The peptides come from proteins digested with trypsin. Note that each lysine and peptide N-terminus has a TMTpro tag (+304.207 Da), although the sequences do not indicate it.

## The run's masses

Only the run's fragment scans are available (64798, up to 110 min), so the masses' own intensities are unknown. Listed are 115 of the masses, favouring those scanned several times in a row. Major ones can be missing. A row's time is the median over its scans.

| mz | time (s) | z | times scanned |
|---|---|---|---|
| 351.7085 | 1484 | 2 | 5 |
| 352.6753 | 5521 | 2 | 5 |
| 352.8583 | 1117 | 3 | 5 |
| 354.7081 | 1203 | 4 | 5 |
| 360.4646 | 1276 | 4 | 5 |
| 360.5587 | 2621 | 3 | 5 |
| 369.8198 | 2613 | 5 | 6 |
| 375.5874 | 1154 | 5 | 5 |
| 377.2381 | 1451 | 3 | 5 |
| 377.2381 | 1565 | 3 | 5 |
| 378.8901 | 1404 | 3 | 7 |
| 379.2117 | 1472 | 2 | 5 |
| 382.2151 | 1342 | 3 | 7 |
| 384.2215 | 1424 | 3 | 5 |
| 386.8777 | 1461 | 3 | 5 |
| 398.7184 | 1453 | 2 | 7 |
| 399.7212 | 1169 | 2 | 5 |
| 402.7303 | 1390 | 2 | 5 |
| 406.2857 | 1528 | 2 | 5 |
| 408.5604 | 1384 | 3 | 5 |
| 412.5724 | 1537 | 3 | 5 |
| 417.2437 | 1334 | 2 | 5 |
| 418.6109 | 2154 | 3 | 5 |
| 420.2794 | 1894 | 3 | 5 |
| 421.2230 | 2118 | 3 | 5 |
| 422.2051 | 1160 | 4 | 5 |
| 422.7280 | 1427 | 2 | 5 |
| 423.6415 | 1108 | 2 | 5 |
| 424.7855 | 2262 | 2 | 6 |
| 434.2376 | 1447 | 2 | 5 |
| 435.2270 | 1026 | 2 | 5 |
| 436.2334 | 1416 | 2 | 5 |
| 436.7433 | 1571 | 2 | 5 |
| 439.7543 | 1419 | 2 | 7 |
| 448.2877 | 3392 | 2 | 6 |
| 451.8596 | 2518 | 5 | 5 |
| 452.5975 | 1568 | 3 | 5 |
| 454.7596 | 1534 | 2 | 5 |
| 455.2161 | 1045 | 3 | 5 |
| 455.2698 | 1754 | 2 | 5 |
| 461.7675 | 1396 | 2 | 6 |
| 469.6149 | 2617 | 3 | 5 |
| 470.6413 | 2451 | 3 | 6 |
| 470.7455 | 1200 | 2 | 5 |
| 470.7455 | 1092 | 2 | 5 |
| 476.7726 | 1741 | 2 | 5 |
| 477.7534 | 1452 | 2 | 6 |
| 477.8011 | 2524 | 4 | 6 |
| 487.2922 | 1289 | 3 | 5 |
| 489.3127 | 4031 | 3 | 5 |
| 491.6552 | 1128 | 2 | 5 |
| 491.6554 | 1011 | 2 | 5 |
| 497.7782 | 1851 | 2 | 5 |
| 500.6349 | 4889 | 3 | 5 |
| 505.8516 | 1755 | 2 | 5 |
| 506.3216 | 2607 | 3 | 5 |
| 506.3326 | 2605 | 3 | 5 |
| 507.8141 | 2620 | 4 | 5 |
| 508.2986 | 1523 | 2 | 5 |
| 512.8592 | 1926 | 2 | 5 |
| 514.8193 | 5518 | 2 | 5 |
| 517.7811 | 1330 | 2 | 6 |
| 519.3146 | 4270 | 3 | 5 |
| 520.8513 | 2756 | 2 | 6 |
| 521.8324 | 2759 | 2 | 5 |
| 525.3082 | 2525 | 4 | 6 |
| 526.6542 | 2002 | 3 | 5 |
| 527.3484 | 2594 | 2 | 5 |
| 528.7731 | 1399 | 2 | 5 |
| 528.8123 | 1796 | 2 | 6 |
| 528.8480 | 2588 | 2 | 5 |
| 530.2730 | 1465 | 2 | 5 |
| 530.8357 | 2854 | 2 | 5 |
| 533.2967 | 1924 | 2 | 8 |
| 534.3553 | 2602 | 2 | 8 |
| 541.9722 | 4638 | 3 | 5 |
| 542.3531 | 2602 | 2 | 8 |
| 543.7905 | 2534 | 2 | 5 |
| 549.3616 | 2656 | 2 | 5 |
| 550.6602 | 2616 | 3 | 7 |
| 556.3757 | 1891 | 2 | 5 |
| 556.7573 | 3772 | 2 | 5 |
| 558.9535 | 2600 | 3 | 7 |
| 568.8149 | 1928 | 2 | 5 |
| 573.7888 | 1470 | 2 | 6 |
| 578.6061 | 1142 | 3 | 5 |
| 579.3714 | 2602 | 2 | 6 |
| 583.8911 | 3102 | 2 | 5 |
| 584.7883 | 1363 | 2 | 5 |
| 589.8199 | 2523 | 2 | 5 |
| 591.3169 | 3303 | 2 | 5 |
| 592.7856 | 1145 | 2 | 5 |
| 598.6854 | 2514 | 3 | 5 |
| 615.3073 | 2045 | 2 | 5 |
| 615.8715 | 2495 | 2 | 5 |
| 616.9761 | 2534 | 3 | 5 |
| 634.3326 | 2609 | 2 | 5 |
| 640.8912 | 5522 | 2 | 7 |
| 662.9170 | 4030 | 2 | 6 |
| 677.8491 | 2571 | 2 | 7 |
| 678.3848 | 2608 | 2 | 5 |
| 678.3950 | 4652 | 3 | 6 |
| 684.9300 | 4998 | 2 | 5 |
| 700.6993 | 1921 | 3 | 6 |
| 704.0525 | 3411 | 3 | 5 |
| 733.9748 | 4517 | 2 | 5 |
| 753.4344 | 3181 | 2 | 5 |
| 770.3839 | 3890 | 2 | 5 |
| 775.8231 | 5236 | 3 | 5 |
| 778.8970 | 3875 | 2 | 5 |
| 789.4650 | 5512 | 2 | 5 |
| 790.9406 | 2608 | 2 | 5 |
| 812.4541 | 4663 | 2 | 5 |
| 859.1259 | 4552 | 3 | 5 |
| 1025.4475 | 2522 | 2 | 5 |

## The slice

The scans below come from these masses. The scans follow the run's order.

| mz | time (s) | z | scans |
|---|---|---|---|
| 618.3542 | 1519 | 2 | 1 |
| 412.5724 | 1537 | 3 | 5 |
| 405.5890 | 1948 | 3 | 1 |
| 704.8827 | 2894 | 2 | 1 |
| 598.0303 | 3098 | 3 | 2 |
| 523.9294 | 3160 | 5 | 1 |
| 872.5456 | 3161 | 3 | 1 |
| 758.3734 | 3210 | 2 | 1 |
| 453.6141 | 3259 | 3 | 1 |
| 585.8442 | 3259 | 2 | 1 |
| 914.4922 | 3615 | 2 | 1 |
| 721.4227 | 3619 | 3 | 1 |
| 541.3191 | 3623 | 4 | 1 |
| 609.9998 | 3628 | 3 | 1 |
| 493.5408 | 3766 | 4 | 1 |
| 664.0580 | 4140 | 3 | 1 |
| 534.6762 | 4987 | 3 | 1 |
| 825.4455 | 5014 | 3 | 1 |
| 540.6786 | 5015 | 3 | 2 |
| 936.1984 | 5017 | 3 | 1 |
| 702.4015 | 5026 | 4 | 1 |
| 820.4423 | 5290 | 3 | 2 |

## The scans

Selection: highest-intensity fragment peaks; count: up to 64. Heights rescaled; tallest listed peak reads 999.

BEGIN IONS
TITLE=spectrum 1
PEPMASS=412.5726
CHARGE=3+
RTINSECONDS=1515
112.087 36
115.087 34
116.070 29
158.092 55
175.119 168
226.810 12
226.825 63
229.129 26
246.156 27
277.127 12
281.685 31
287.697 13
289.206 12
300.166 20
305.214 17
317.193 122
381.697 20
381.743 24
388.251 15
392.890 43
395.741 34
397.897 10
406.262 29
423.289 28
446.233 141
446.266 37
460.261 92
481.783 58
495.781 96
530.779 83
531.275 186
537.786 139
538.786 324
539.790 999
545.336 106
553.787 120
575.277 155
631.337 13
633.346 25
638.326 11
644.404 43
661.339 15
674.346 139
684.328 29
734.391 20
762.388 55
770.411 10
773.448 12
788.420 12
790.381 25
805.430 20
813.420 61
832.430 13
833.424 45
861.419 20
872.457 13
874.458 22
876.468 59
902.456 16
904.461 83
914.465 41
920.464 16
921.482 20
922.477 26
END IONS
Peak labels: y(1) at 175.119, y(2) at 246.156, y(3) at 317.193, y(4) at 446.233, y(5) at 575.277, y(6) at 674.346, b(1) at 406.262, b(2)++ at 281.685, b(4)++ at 395.741, b(5)++ at 460.261, b(6)++ at 495.781, y(1)-NH3 at 158.092, y(2)-NH3 at 229.129, y(3)-NH3 at 300.166, y(7)-NH3 at 813.420, b(2)-NH3 at 545.336, b(3)-NH3 at 644.404, b(4)-NH3 at 773.448, immonium R-NH3 at 112.087, cleaved tag at 305.214
Candidate: TRVEQ(+0.98)AAR, 0.99

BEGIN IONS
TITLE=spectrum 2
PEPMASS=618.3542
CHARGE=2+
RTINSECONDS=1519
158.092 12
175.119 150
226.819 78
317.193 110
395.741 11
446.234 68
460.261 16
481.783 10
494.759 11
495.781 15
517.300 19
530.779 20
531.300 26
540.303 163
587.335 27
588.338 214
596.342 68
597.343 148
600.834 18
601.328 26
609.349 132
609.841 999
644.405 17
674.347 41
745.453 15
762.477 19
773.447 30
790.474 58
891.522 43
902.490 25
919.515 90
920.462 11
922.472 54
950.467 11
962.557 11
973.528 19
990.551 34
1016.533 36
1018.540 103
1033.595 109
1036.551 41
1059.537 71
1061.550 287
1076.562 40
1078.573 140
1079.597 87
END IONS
Same neutral mass as scan 1, in a different charge state and at about the same time. Shared peaks include scan 1's b(4)++, b(5)++, b(6)++, y(1), y(3), y(4) and y(6).
Peak labels: y(1) at 175.119, y(3) at 317.193, y(4) at 446.234, y(6) at 674.347, b(4) at 790.474, b(4)++ at 395.741, b(5) at 919.515, b(5)++ at 460.261, b(6) at 990.551, b(6)++ at 495.781, b(7)++ at 531.300, y(1)-NH3 at 158.092, b(3)-NH3 at 644.405, b(4)-NH3 at 773.447, b(5)-NH3 at 902.490, b(6)-NH3 at 973.528, a(4) at 762.477, a(5) at 891.522, a(6) at 962.557, parent-H2O++ at 609.349, parent-NH3++ at 609.841
Candidate: TRVEQ(+0.98)AAR, 0.99

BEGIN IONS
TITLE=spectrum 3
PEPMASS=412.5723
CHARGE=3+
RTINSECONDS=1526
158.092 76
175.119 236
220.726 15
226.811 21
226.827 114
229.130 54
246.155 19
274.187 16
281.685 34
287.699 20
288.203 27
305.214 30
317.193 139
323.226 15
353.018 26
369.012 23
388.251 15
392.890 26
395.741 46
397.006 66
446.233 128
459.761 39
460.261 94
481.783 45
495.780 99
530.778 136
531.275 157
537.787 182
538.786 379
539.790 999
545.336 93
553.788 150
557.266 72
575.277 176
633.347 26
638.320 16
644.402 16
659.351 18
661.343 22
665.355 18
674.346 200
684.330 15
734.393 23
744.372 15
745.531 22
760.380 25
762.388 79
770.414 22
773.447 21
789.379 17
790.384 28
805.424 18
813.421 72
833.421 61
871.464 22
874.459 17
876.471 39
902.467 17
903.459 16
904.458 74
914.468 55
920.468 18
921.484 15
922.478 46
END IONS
Same precursor as scan 1 and at about the same time. Shared peaks include that scan's b(5)++, b(6)++, y(1), y(2), y(3), y(4), y(5) and y(6).
Peak labels: y(1) at 175.119, y(2) at 246.155, y(3) at 317.193, y(4) at 446.233, y(5) at 575.277, y(6) at 674.346, b(2)++ at 281.685, b(4)++ at 395.741, b(5)++ at 460.261, b(6)++ at 495.780, y(1)-NH3 at 158.092, y(2)-NH3 at 229.130, y(5)-H2O at 557.266, y(7)-NH3 at 813.421, b(2)-NH3 at 545.336, b(3)-NH3 at 644.402, b(4)-NH3 at 773.447, cleaved tag at 305.214
Candidate: TRVEQ(+0.98)AAR, 0.99

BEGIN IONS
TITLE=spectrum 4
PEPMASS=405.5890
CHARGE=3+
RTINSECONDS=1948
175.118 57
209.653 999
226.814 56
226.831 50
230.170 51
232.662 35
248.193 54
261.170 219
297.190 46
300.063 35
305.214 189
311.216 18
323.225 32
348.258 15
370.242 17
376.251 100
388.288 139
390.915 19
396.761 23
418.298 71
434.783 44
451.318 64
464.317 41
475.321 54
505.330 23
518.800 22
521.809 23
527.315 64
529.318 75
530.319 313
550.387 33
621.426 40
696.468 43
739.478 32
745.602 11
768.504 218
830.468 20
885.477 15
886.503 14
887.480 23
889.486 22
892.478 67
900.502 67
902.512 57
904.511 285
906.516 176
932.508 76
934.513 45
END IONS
Peak labels: -
Candidate: not identified

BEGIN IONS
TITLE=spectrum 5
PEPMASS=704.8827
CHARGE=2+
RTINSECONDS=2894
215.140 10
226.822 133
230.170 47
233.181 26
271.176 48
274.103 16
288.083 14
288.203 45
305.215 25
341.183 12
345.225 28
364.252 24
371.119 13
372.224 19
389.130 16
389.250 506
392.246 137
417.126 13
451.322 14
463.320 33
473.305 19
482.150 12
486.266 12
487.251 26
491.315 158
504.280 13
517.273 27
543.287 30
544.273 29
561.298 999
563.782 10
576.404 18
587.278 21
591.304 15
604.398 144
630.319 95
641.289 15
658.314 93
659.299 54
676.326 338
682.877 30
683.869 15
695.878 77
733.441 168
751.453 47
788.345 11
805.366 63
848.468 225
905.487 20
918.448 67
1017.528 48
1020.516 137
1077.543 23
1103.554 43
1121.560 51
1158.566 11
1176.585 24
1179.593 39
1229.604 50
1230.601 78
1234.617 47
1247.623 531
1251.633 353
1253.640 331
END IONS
Peak labels: y(2) at 288.203, y(3) at 389.250, y(4) at 504.280, y(5) at 561.298, y(6) at 676.326, y(7) at 805.366, y(8) at 918.448, y(9) at 1017.528, b(1) at 392.246, b(2) at 491.315, b(3) at 604.398, b(4) at 733.441, b(5) at 848.468, b(6) at 905.487, b(7) at 1020.516, b(8) at 1121.560, y(2)-NH3 at 271.176, y(3)-NH3 at 372.224, y(4)-H2O at 486.266, y(4)-NH3 at 487.251, y(5)-H2O at 543.287, y(5)-NH3 at 544.273, y(6)-H2O at 658.314, y(6)-NH3 at 659.299, y(7)-NH3 at 788.345, b(2)-H2O at 473.305, b(8)-H2O at 1103.554, a(1) at 364.252, a(2) at 463.320, a(3) at 576.404, parent-H2O++ at 695.878, TI internal at 215.140, GDT internal at 274.103, N(+0.98)GD internal at 288.083, N(+0.98)GDT internal at 389.130, EN(+0.98)GD internal at 417.126, cleaved tag at 305.215
Candidate: SVIEN(+0.98)GDTIR, 0.99

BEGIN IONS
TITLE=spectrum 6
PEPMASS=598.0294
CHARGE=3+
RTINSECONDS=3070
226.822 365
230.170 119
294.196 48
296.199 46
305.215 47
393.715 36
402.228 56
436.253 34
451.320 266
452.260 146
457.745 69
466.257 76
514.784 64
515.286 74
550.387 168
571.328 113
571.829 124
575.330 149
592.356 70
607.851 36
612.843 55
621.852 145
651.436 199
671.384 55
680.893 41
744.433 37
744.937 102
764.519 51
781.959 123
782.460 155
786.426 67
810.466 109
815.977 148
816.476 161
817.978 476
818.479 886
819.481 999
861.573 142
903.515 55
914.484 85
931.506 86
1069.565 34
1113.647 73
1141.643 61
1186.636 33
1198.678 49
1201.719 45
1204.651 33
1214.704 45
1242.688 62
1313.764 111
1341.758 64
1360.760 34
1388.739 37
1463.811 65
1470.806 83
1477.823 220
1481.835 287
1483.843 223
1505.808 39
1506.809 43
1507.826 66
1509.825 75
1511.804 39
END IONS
Peak labels: y(1) at 451.320, y(2) at 550.387, y(3) at 651.436, y(4) at 764.519, y(5) at 861.573, b(1) at 436.253, b(2) at 592.356, b(4)++ at 402.228, b(5) at 931.506, b(5)++ at 466.257, b(6)++ at 514.784, b(7) at 1141.643, b(7)++ at 571.328, b(8) at 1242.688, b(8)++ at 621.852, b(9) at 1341.758, b(9)++ at 671.384, b(2)-NH3 at 575.330, b(4)-NH3 at 786.426, b(4)-NH3++ at 393.715, b(5)-NH3 at 914.484, b(5)-NH3++ at 457.745, b(8)-H2O++ at 612.843, a(5) at 903.515, a(7) at 1113.647, a(8) at 1214.704, a(9) at 1313.764, cleaved tag at 305.215, b(6)++ isotope at 515.286, b(7)++ isotope at 571.829
Candidate: MRPNQPLTVK, 0.99

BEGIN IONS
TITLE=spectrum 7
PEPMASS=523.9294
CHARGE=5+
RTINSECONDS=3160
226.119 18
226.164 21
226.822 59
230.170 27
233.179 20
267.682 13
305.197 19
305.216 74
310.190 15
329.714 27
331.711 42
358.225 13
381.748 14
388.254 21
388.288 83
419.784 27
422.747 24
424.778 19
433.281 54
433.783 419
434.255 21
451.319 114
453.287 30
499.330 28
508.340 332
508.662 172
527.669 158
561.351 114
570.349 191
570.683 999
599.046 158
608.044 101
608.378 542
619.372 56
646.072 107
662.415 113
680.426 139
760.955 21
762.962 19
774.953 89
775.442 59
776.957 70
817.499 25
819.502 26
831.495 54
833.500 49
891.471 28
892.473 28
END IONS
Peak labels: y(1) at 451.319, y(1)++ at 226.164, y(2) at 508.340, y(3)++ at 305.197, y(4) at 680.426, b(1) at 434.255, b(2)++ at 433.783, b(5)+++ at 508.662, b(6)+++ at 527.669, b(7)+++ at 570.683, b(8)+++ at 608.378, b(9)+++ at 646.072, y(4)-H2O at 662.415, y(4)-H2O++ at 331.711, y(5)-H2O++ at 388.254, b(2)-H2O++ at 424.778, PQ internal at 226.119, KGE internal at 619.372, cleaved tag at 305.216
Candidate: EKPQKGEIIATGK, 0.99

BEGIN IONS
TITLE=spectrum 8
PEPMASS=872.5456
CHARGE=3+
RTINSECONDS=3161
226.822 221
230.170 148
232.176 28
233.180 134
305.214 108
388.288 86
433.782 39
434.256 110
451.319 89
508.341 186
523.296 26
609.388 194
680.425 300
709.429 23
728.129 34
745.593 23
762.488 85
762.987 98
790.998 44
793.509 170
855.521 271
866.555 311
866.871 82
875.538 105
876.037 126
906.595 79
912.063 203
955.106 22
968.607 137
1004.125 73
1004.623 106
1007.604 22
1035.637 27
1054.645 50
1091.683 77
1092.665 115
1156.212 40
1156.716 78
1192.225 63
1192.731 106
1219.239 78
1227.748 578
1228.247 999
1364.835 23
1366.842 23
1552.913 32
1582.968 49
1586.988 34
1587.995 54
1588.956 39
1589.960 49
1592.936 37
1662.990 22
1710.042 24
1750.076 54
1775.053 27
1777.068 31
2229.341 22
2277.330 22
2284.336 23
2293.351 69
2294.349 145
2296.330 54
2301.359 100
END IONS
The same neutral mass as scan 7, in a different charge state and at about the same time. Shared peaks include scan 7's b(1), b(2)++, y(1), y(2) and y(4).
Peak labels: y(1) at 451.319, y(2) at 508.341, y(3) at 609.388, y(4) at 680.425, y(5) at 793.509, y(6) at 906.595, y(7) at 1035.637, y(8) at 1092.665, y(9)++ at 762.987, y(11) at 1750.076, y(11)++ at 875.538, y(12)+++ at 728.129, b(1) at 434.256, b(2) at 866.555, b(2)++ at 433.782, b(5)++ at 762.488, b(6)++ at 790.998, b(7) at 1710.042, b(7)++ at 855.521, b(8)++ at 912.063, b(9)++ at 968.607, b(10)++ at 1004.125, b(11)++ at 1054.645, parent-NH3+++ at 866.871, cleaved tag at 305.214, y(11)++ isotope at 876.037, b(10)++ isotope at 1004.623
Candidate: EKPQKGEIIATGK, 0.99

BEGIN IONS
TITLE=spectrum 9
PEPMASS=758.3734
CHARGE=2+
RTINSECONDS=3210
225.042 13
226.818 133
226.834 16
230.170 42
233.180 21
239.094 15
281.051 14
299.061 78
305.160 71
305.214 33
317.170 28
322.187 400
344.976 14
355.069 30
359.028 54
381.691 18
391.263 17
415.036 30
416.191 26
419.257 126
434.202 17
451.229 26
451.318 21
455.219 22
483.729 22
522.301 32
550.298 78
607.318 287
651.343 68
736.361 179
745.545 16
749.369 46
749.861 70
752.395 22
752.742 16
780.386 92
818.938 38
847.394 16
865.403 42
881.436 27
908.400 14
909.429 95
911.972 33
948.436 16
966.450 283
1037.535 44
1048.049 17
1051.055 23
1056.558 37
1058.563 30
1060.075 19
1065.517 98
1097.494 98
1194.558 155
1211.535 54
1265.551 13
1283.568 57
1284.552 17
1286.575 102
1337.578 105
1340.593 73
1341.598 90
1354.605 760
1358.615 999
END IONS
Peak labels: y(2) at 322.187, y(3) at 451.229, y(5) at 607.318, y(6) at 736.361, y(7) at 865.403, y(8)++ at 483.729, y(9) at 1097.494, b(1) at 419.257, b(2) at 550.298, b(3) at 651.343, b(4) at 780.386, b(5) at 909.429, b(6) at 966.450, b(7) at 1065.517, b(8) at 1194.558, y(2)-NH3 at 305.160, y(3)-NH3 at 434.202, y(7)-H2O at 847.394, b(6)-H2O at 948.436, a(1) at 391.263, a(2) at 522.301, a(4) at 752.395, a(5) at 881.436, parent-H2O++ at 749.369, parent-NH3++ at 749.861, cleaved tag at 305.214
Candidate: NMTEEGVEFR, 0.99

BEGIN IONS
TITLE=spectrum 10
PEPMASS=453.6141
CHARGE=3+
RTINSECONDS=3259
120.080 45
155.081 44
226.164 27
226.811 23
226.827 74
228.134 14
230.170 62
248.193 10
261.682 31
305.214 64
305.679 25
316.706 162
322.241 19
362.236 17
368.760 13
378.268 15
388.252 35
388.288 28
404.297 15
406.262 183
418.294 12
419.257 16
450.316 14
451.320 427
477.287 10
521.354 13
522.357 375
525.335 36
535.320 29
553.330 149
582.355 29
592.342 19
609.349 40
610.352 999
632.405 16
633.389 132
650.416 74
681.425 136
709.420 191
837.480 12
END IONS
Peak labels: y(1) at 451.320, y(1)++ at 226.164, y(2) at 522.357, y(2)++ at 261.682, y(3) at 650.416, y(6)++ at 477.287, b(1) at 406.262, b(2) at 553.330, b(3) at 610.352, b(4) at 709.420, b(5) at 837.480, y(3)-H2O at 632.405, y(3)-NH3 at 633.389, b(2)-H2O at 535.320, b(3)-H2O at 592.342, a(1) at 378.268, a(2) at 525.335, a(3) at 582.355, a(4) at 681.425, VQ internal at 228.134, immonium F at 120.080, cleaved tag at 305.214
Candidate: TFGVQAK, 0.99

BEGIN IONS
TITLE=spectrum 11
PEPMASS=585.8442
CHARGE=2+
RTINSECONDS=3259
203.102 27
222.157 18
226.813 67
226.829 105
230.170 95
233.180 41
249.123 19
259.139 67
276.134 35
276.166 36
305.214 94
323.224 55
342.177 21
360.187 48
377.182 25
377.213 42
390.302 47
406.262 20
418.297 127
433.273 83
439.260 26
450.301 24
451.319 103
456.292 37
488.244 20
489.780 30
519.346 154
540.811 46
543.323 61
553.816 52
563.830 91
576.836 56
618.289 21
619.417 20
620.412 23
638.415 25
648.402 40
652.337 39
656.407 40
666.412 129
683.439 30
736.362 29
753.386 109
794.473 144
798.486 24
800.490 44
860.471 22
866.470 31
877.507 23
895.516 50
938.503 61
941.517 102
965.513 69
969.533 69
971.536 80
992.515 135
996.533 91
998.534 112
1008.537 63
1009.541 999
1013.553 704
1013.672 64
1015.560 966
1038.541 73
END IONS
Peak labels: y(2) at 276.166, y(3) at 377.213, y(5) at 652.337, y(6) at 753.386, b(1) at 418.297, b(2) at 519.346, b(3) at 666.412, b(4) at 794.473, b(5) at 895.516, y(2)-NH3 at 259.139, y(3)-NH3 at 360.187, y(4)-NH3 at 488.244, y(6)-NH3 at 736.362, b(3)-H2O at 648.402, b(5)-H2O at 877.507, a(1) at 390.302, a(3) at 638.415, parent-H2O++ at 576.836, cleaved tag at 305.214
Candidate: LTFQTTR, 0.98

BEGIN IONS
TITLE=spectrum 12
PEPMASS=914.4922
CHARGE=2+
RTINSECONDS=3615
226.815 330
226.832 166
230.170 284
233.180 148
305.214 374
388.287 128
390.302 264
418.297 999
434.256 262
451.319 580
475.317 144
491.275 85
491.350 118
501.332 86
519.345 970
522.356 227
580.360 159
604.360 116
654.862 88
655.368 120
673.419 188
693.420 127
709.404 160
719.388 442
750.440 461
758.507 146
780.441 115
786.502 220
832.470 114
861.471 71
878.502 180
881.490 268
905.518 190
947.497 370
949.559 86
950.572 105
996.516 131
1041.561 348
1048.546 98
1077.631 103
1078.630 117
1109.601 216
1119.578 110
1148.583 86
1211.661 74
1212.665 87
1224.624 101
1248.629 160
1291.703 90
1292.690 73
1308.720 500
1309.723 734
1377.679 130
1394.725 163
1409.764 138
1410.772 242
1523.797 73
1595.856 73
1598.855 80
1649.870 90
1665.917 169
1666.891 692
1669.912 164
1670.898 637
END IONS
Peak labels: y(1) at 451.319, y(2) at 580.360, y(3) at 709.404, y(4) at 780.441, y(5) at 881.490, y(6) at 996.516, y(7) at 1109.601, y(8) at 1224.624, y(10) at 1394.725, b(1) at 434.256, b(2) at 491.275, b(3) at 604.360, b(4) at 719.388, b(5) at 832.470, b(6) at 947.497, b(7) at 1048.546, b(8) at 1119.578, b(9) at 1248.629, b(10) at 1377.679, cleaved tag at 305.214
Candidate: EGLDLDTAEEK, 0.99
Probably co-isolated: LTPGIYQGGNAK/2 at m/z 914.03, with b(2) at 519.345, y(2) at 522.356, b(4) at 673.419, y(4) at 693.420, y(5) at 750.440, b(5) at 786.502, y(6) at 878.502, b(6) at 949.559, y(7) at 1041.561, b(7) at 1077.631, y(9) at 1211.661, y(10) at 1308.720, y(11) at 1409.764

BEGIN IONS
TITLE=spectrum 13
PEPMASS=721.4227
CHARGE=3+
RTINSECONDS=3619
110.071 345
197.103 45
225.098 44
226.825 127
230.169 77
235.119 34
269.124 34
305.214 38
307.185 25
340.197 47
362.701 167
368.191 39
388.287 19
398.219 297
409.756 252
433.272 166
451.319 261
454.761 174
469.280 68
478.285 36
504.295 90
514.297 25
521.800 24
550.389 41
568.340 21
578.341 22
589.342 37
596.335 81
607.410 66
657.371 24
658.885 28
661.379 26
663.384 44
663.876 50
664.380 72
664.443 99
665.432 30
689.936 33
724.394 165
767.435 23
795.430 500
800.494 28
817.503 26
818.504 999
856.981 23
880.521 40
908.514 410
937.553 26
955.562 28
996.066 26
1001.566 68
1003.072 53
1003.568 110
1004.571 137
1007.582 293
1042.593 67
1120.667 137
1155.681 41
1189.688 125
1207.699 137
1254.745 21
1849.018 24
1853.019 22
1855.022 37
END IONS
Peak labels: y(1) at 451.319, y(2) at 550.389, y(3) at 607.410, y(6) at 818.504, y(6)++ at 409.756, y(7) at 955.562, y(7)++ at 478.285, y(8) at 1042.593, y(8)++ at 521.800, y(9) at 1155.681, y(9)++ at 578.341, y(10) at 1254.745, b(1) at 433.272, b(2) at 596.335, b(3) at 724.394, b(4) at 795.430, b(5) at 908.514, b(6) at 1007.582, b(7) at 1120.667, b(8) at 1207.699, y(14)-NH3++ at 856.981, b(8)-H2O at 1189.688, b(9)-H2O++ at 663.876, a(2) at 568.340, a(4) at 767.435, a(5) at 880.521, SH-CO internal at 197.103, SH internal at 225.098, HP internal at 235.119, PGGG internal at 269.124, PGGGV internal at 368.191, immonium H at 110.071, cleaved tag at 305.214, b(9)-H2O++ isotope at 664.380
Candidate: QYQAIVLSHPGGGVK, 0.99

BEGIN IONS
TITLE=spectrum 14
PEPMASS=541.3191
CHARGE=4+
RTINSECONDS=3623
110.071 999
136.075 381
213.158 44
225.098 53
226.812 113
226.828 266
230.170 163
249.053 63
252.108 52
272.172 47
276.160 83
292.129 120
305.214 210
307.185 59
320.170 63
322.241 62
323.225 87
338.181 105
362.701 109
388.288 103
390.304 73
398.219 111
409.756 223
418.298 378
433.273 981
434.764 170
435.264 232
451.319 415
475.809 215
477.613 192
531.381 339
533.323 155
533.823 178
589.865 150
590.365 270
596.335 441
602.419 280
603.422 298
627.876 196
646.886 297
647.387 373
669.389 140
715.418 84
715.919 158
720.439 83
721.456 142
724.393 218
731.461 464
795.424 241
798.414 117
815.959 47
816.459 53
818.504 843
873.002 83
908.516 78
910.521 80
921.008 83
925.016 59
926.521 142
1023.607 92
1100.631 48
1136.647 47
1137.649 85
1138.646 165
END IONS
Same neutral mass as scan 13, in a different charge state and at about the same time. The peaks in common include that scan's b(1), b(2), b(3), b(4), b(5), y(1), y(6) and y(6)++.
Peak labels: y(1) at 451.319, y(5) at 721.456, y(6) at 818.504, y(6)++ at 409.756, y(10)++ at 627.876, b(1) at 433.273, b(2) at 596.335, b(3) at 724.393, b(4) at 795.424, b(5) at 908.516, y(9)-NH3 at 1138.646, IV internal at 213.158, SH internal at 225.098, YQ internal at 292.129, LSH-H2O internal at 320.170, LSH internal at 338.181, immonium H at 110.071, immonium Y at 136.075, cleaved tag at 305.214
Candidate: QYQAIVLSHPGGGVK, 0.99

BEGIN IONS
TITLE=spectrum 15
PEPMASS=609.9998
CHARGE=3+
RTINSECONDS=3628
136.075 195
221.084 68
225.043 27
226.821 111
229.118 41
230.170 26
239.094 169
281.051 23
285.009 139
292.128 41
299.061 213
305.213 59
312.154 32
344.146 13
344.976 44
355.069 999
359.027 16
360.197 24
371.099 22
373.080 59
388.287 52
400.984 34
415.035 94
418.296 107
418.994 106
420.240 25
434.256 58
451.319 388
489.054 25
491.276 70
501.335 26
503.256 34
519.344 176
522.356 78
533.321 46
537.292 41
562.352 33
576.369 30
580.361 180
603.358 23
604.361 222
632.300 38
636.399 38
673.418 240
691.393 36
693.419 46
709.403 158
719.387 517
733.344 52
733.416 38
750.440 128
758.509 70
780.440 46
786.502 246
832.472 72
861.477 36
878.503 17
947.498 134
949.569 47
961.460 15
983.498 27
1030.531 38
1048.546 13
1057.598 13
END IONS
Same neutral mass as scan 12, in a different charge state and at about the same time. The peaks in common include that scan's b(4), b(5), b(6), b(7), y(1), y(2), y(3) and y(4).
Peak labels: y(1) at 451.319, y(2) at 580.361, y(3) at 709.403, y(4) at 780.440, b(1) at 434.256, b(2) at 491.276, b(3) at 604.361, b(4) at 719.387, b(5) at 832.472, b(6) at 947.498, b(7) at 1048.546, y(2)-H2O at 562.352, y(3)-H2O at 691.393, b(7)-H2O at 1030.531, a(3) at 576.369, DLD internal at 344.146, cleaved tag at 305.213
Candidate: EGLDLDTAEEK, 0.99
Probably co-isolated: LTPGIYQGGNAK/3 at m/z 609.69, with b(2) at 519.344, y(2) at 522.356, y(3) at 636.399, b(4) at 673.418, y(4) at 693.419, y(5) at 750.440, b(5) at 786.502, y(6) at 878.503, b(6) at 949.569

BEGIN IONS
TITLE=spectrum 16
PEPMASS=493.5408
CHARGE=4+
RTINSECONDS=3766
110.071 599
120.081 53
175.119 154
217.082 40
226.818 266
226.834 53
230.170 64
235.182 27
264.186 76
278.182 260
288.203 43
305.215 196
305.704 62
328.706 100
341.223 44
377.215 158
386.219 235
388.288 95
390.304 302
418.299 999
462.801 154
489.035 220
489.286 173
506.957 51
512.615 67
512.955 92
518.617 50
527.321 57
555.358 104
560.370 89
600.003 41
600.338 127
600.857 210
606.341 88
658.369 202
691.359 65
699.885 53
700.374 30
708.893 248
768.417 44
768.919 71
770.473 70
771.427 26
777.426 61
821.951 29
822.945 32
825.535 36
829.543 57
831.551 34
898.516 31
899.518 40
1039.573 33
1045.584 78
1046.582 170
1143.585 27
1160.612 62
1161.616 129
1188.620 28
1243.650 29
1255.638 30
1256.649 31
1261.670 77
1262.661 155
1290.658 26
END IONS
Peak labels: y(1) at 175.119, y(2) at 288.203, y(5)++ at 462.801, y(6)++ at 527.321, y(7)++ at 600.857, y(8)++ at 658.369, y(9)++ at 708.893, y(10)++ at 777.426, y(10)+++ at 518.617, b(1) at 418.299, b(2) at 555.358, b(2)++ at 278.182, b(3)++ at 328.706, b(4) at 771.427, b(4)++ at 386.219, b(8)+++ at 512.955, y(9)-H2O++ at 699.885, y(9)-NH3++ at 700.374, y(10)-H2O++ at 768.417, b(4)-H2O++ at 377.215, a(1) at 390.304, parent-H2O++++ at 489.035, parent-NH3++++ at 489.286, TD internal at 217.082, immonium H at 110.071, immonium F at 120.081, cleaved tag at 305.215, y(10)-H2O++ isotope at 768.919
Candidate: IHTDFEKGFIR, 0.90

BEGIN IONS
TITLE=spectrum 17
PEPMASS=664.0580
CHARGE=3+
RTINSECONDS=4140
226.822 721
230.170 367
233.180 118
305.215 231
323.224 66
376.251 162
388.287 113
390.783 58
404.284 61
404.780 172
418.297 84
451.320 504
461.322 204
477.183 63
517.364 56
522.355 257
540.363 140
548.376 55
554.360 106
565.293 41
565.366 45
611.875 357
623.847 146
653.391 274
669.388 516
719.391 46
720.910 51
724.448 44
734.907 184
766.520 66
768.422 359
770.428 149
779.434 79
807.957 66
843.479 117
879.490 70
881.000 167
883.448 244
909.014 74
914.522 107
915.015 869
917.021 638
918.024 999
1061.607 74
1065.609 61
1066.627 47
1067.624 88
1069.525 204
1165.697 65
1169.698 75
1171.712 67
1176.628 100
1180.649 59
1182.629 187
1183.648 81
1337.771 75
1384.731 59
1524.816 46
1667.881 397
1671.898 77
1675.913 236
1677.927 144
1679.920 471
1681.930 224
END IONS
Peak labels: y(1) at 451.320, y(2) at 522.355, y(3) at 653.391, y(4) at 768.422, y(5) at 883.448, y(6) at 1069.525, y(8)++ at 807.957, b(1) at 376.251, b(2)++ at 404.780, b(3)++ at 461.322, b(4)++ at 554.360, b(5)++ at 611.875, b(6) at 1337.771, b(6)++ at 669.388, b(7)++ at 734.907, b(8)++ at 770.428, cleaved tag at 305.215
Candidate: AKLWDDMAK, 0.99

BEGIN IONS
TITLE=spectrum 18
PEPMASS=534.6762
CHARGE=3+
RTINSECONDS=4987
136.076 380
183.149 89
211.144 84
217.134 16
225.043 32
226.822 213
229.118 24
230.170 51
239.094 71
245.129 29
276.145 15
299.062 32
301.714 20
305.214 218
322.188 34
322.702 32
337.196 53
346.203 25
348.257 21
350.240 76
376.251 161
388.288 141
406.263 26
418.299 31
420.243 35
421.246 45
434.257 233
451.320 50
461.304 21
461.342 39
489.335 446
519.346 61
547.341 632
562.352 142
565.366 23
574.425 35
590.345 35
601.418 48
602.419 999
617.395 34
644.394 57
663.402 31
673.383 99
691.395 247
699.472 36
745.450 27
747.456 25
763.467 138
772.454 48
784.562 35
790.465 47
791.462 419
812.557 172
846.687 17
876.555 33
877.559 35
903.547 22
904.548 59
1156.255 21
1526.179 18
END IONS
Peak labels: y(1) at 451.320, y(2) at 562.352, y(3) at 691.395, y(3)++ at 346.203, y(4) at 790.465, y(5) at 903.547, b(1) at 376.251, b(2) at 489.335, b(3) at 602.419, b(4) at 699.472, b(5) at 812.557, y(3)-H2O at 673.383, y(3)-H2O++ at 337.196, y(4)-H2O at 772.454, a(1) at 348.257, a(2) at 461.342, a(3) at 574.425, a(5) at 784.562, LP-CO internal at 183.149, LP internal at 211.144, VE internal at 229.118, cleaved tag at 305.214
Candidate: ALLPLVEE(-18.01)K, 0.80; ALLPLVE(-18.01)EK, 0.10

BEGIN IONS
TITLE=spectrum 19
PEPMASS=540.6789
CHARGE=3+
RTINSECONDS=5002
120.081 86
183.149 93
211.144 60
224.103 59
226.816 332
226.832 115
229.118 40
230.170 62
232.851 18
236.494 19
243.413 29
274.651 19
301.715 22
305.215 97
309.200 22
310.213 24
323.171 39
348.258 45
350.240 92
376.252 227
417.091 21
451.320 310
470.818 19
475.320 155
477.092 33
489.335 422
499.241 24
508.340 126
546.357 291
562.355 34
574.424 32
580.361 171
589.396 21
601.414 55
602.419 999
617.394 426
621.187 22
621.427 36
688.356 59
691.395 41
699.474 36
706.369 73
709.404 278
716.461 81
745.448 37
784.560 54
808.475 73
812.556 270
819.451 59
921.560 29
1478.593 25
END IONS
Peak labels: y(1) at 451.320, y(2) at 580.361, y(3) at 709.404, y(4) at 808.475, y(5) at 921.560, b(1) at 376.252, b(2) at 489.335, b(3) at 602.419, b(4) at 699.474, b(5) at 812.556, y(2)-H2O at 562.355, y(3)-H2O at 691.395, a(1) at 348.258, a(3) at 574.424, a(5) at 784.560, LP-CO internal at 183.149, LP internal at 211.144, VE internal at 229.118, PLV internal at 310.213, cleaved tag at 305.215
Candidate: ALLPLVEEK, 0.99

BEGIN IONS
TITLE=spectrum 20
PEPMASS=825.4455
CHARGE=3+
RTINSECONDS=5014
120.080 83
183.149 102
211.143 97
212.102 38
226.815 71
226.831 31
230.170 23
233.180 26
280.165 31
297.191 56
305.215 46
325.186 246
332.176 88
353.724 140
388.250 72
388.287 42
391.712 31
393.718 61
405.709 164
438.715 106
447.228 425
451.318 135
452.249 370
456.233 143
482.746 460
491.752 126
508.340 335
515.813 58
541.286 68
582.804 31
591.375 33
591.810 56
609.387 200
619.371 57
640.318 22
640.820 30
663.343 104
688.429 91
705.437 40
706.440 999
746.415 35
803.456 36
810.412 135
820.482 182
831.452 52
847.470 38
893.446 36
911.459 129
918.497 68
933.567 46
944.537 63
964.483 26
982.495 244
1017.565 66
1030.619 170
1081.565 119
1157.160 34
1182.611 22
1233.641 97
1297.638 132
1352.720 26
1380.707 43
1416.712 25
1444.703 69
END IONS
Peak labels: y(1) at 451.318, y(2) at 508.340, y(3) at 609.387, y(4) at 706.440, y(4)++ at 353.724, y(5) at 820.482, y(6) at 933.567, y(7) at 1030.619, y(7)++ at 515.813, b(1) at 452.249, b(3) at 663.343, b(4) at 810.412, b(5) at 911.459, b(6) at 982.495, b(7) at 1081.565, b(8) at 1182.611, b(9) at 1297.638, b(10) at 1444.703, y(3)-H2O at 591.375, y(4)-H2O at 688.429, y(5)-NH3 at 803.456, b(4)-CH4SO at 746.415, b(5)-H2O at 893.446, b(6)-CH4SO at 918.497, b(6)-H2O at 964.483, b(7)-CH4SO at 1017.565, b(9)-CH4SO at 1233.641, b(10)-CH4SO at 1380.707, a(10) at 1416.712, PL-CO internal at 183.149, PL internal at 211.143, PN internal at 212.102, PLN internal at 325.186, immonium F at 120.080, cleaved tag at 305.215
Candidate: M(+15.99)PNFTAVTDFPLNPTGK, 0.99

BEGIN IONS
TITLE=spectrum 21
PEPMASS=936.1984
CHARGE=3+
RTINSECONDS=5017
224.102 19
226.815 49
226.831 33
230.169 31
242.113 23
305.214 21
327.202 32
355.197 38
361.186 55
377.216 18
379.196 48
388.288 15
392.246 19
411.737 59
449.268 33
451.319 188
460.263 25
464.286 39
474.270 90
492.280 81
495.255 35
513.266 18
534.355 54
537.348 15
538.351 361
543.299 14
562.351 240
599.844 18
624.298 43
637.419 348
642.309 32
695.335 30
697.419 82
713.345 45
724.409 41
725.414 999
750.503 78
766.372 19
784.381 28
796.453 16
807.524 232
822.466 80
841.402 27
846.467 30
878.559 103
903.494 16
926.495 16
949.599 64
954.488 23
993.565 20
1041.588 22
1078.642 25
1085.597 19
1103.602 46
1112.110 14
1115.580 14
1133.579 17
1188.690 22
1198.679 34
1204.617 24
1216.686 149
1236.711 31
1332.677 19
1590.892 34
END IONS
Peak labels: y(1) at 451.319, y(2) at 538.351, y(3) at 637.419, y(4) at 750.503, y(5) at 807.524, y(6) at 878.559, y(7) at 949.599, y(8) at 1078.642, y(10) at 1236.711, y(14) at 1590.892, y(19)++ at 1041.588, b(1) at 392.246, b(2) at 449.268, b(3) at 562.351, b(4) at 725.414, b(5) at 822.466, b(8) at 1103.602, b(9) at 1216.686, b(8)-H2O at 1085.597, b(9)-H2O at 1198.679, a(3) at 534.355, a(4) at 697.419, a(9) at 1188.690, PSG-H2O internal at 224.102, PSG internal at 242.113, LPSG internal at 355.197, PPPS internal at 379.196, PPPSL internal at 492.280, PSGLGT internal at 513.266, cleaved tag at 305.214
Candidate: SGLYPPPSLPSGLGTEAAGIVSK, 0.99

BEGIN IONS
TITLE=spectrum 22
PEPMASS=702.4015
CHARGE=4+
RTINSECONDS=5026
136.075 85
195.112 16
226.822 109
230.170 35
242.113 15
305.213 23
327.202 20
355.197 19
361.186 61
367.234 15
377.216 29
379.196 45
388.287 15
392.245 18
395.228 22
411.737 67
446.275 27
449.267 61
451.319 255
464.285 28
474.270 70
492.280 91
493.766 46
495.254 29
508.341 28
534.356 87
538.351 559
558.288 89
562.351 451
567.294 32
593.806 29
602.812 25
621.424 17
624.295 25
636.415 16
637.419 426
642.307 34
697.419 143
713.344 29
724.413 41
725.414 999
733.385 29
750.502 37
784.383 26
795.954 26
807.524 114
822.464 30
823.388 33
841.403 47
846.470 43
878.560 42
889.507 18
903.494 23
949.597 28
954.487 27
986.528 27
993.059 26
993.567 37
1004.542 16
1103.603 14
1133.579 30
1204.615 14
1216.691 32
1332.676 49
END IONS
The same neutral mass as scan 21, at another charge and at about the same time. The peaks in common include scan 21's b(9), y(1), y(2), y(3), y(4), y(5), y(6) and y(7).
Peak labels: y(1) at 451.319, y(2) at 538.351, y(3) at 637.419, y(4) at 750.502, y(5) at 807.524, y(6) at 878.560, y(7) at 949.597, y(14)++ at 795.954, y(18)++ at 993.059, b(1) at 392.245, b(2) at 449.267, b(3) at 562.351, b(4) at 725.414, b(5) at 822.464, b(8) at 1103.603, b(9) at 1216.691, a(3) at 534.356, a(4) at 697.419, PP internal at 195.112, PSG internal at 242.113, LPSG internal at 355.197, PPPS internal at 379.196, PPSL internal at 395.228, PPPSL internal at 492.280, immonium Y at 136.075, cleaved tag at 305.213, y(18)++ isotope at 993.567
Candidate: SGLYPPPSLPSGLGTEAAGIVSK, 0.99

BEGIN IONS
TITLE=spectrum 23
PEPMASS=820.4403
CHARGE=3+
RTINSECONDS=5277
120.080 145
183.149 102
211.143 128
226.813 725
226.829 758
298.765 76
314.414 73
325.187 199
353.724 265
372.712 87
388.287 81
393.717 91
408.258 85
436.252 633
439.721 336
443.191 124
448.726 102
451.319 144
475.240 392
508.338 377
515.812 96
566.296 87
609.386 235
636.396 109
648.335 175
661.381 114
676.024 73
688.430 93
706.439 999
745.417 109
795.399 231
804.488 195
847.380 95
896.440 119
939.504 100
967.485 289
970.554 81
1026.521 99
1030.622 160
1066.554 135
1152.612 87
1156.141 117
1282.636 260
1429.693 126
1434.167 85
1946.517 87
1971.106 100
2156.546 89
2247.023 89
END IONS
Compared with scan 20, this peptide measures about 15.02 Da lighter. Recurring here: scan 20's y(1), y(2), y(3), y(4), y(4)++, y(7) and y(7)++. Shifted by that mass: that scan's b(3) to 648.335, b(4) to 795.399, b(5) to 896.440, b(6) to 967.485, b(7) to 1066.554.
Peak labels: y(1) at 451.319, y(2) at 508.338, y(3) at 609.386, y(4) at 706.439, y(4)++ at 353.724, y(7) at 1030.622, y(7)++ at 515.812, b(1) at 436.252, b(3) at 648.335, b(4) at 795.399, b(5) at 896.440, b(6) at 967.485, b(7) at 1066.554, b(9) at 1282.636, b(10) at 1429.693, y(4)-H2O at 688.430, a(1) at 408.258, PL-CO internal at 183.149, PL internal at 211.143, PLN internal at 325.187, immonium F at 120.080
Candidate: MPN(+0.98)FTAVTDFPLNPTGK, 0.95

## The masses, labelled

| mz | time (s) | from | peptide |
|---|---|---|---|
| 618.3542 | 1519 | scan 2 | TRVEQ(+0.98)AAR |
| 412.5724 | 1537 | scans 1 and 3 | TRVEQ(+0.98)AAR |
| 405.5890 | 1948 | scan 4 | unknown |
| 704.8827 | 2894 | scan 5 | SVIEN(+0.98)GDTIR |
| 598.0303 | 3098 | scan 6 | MRPNQPLTVK |
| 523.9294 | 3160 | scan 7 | EKPQKGEIIATGK |
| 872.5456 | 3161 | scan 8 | EKPQKGEIIATGK |
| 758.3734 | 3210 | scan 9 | NMTEEGVEFR |
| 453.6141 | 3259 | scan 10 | TFGVQAK |
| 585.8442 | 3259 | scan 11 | LTFQTTR |
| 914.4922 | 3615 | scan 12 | EGLDLDTAEEK |
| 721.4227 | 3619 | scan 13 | QYQAIVLSHPGGGVK |
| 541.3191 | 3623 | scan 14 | QYQAIVLSHPGGGVK |
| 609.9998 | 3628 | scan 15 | EGLDLDTAEEK |
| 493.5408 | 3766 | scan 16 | IHTDFEKGFIR |
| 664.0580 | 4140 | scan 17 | AKLWDDMAK |
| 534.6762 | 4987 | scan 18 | ALLPLVEE(-18.01)K (site uncertain) |
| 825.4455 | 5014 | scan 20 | M(+15.99)PNFTAVTDFPLNPTGK |
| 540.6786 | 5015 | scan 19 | ALLPLVEEK |
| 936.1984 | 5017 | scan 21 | SGLYPPPSLPSGLGTEAAGIVSK |
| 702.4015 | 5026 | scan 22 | SGLYPPPSLPSGLGTEAAGIVSK |
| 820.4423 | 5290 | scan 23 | MPN(+0.98)FTAVTDFPLNPTGK |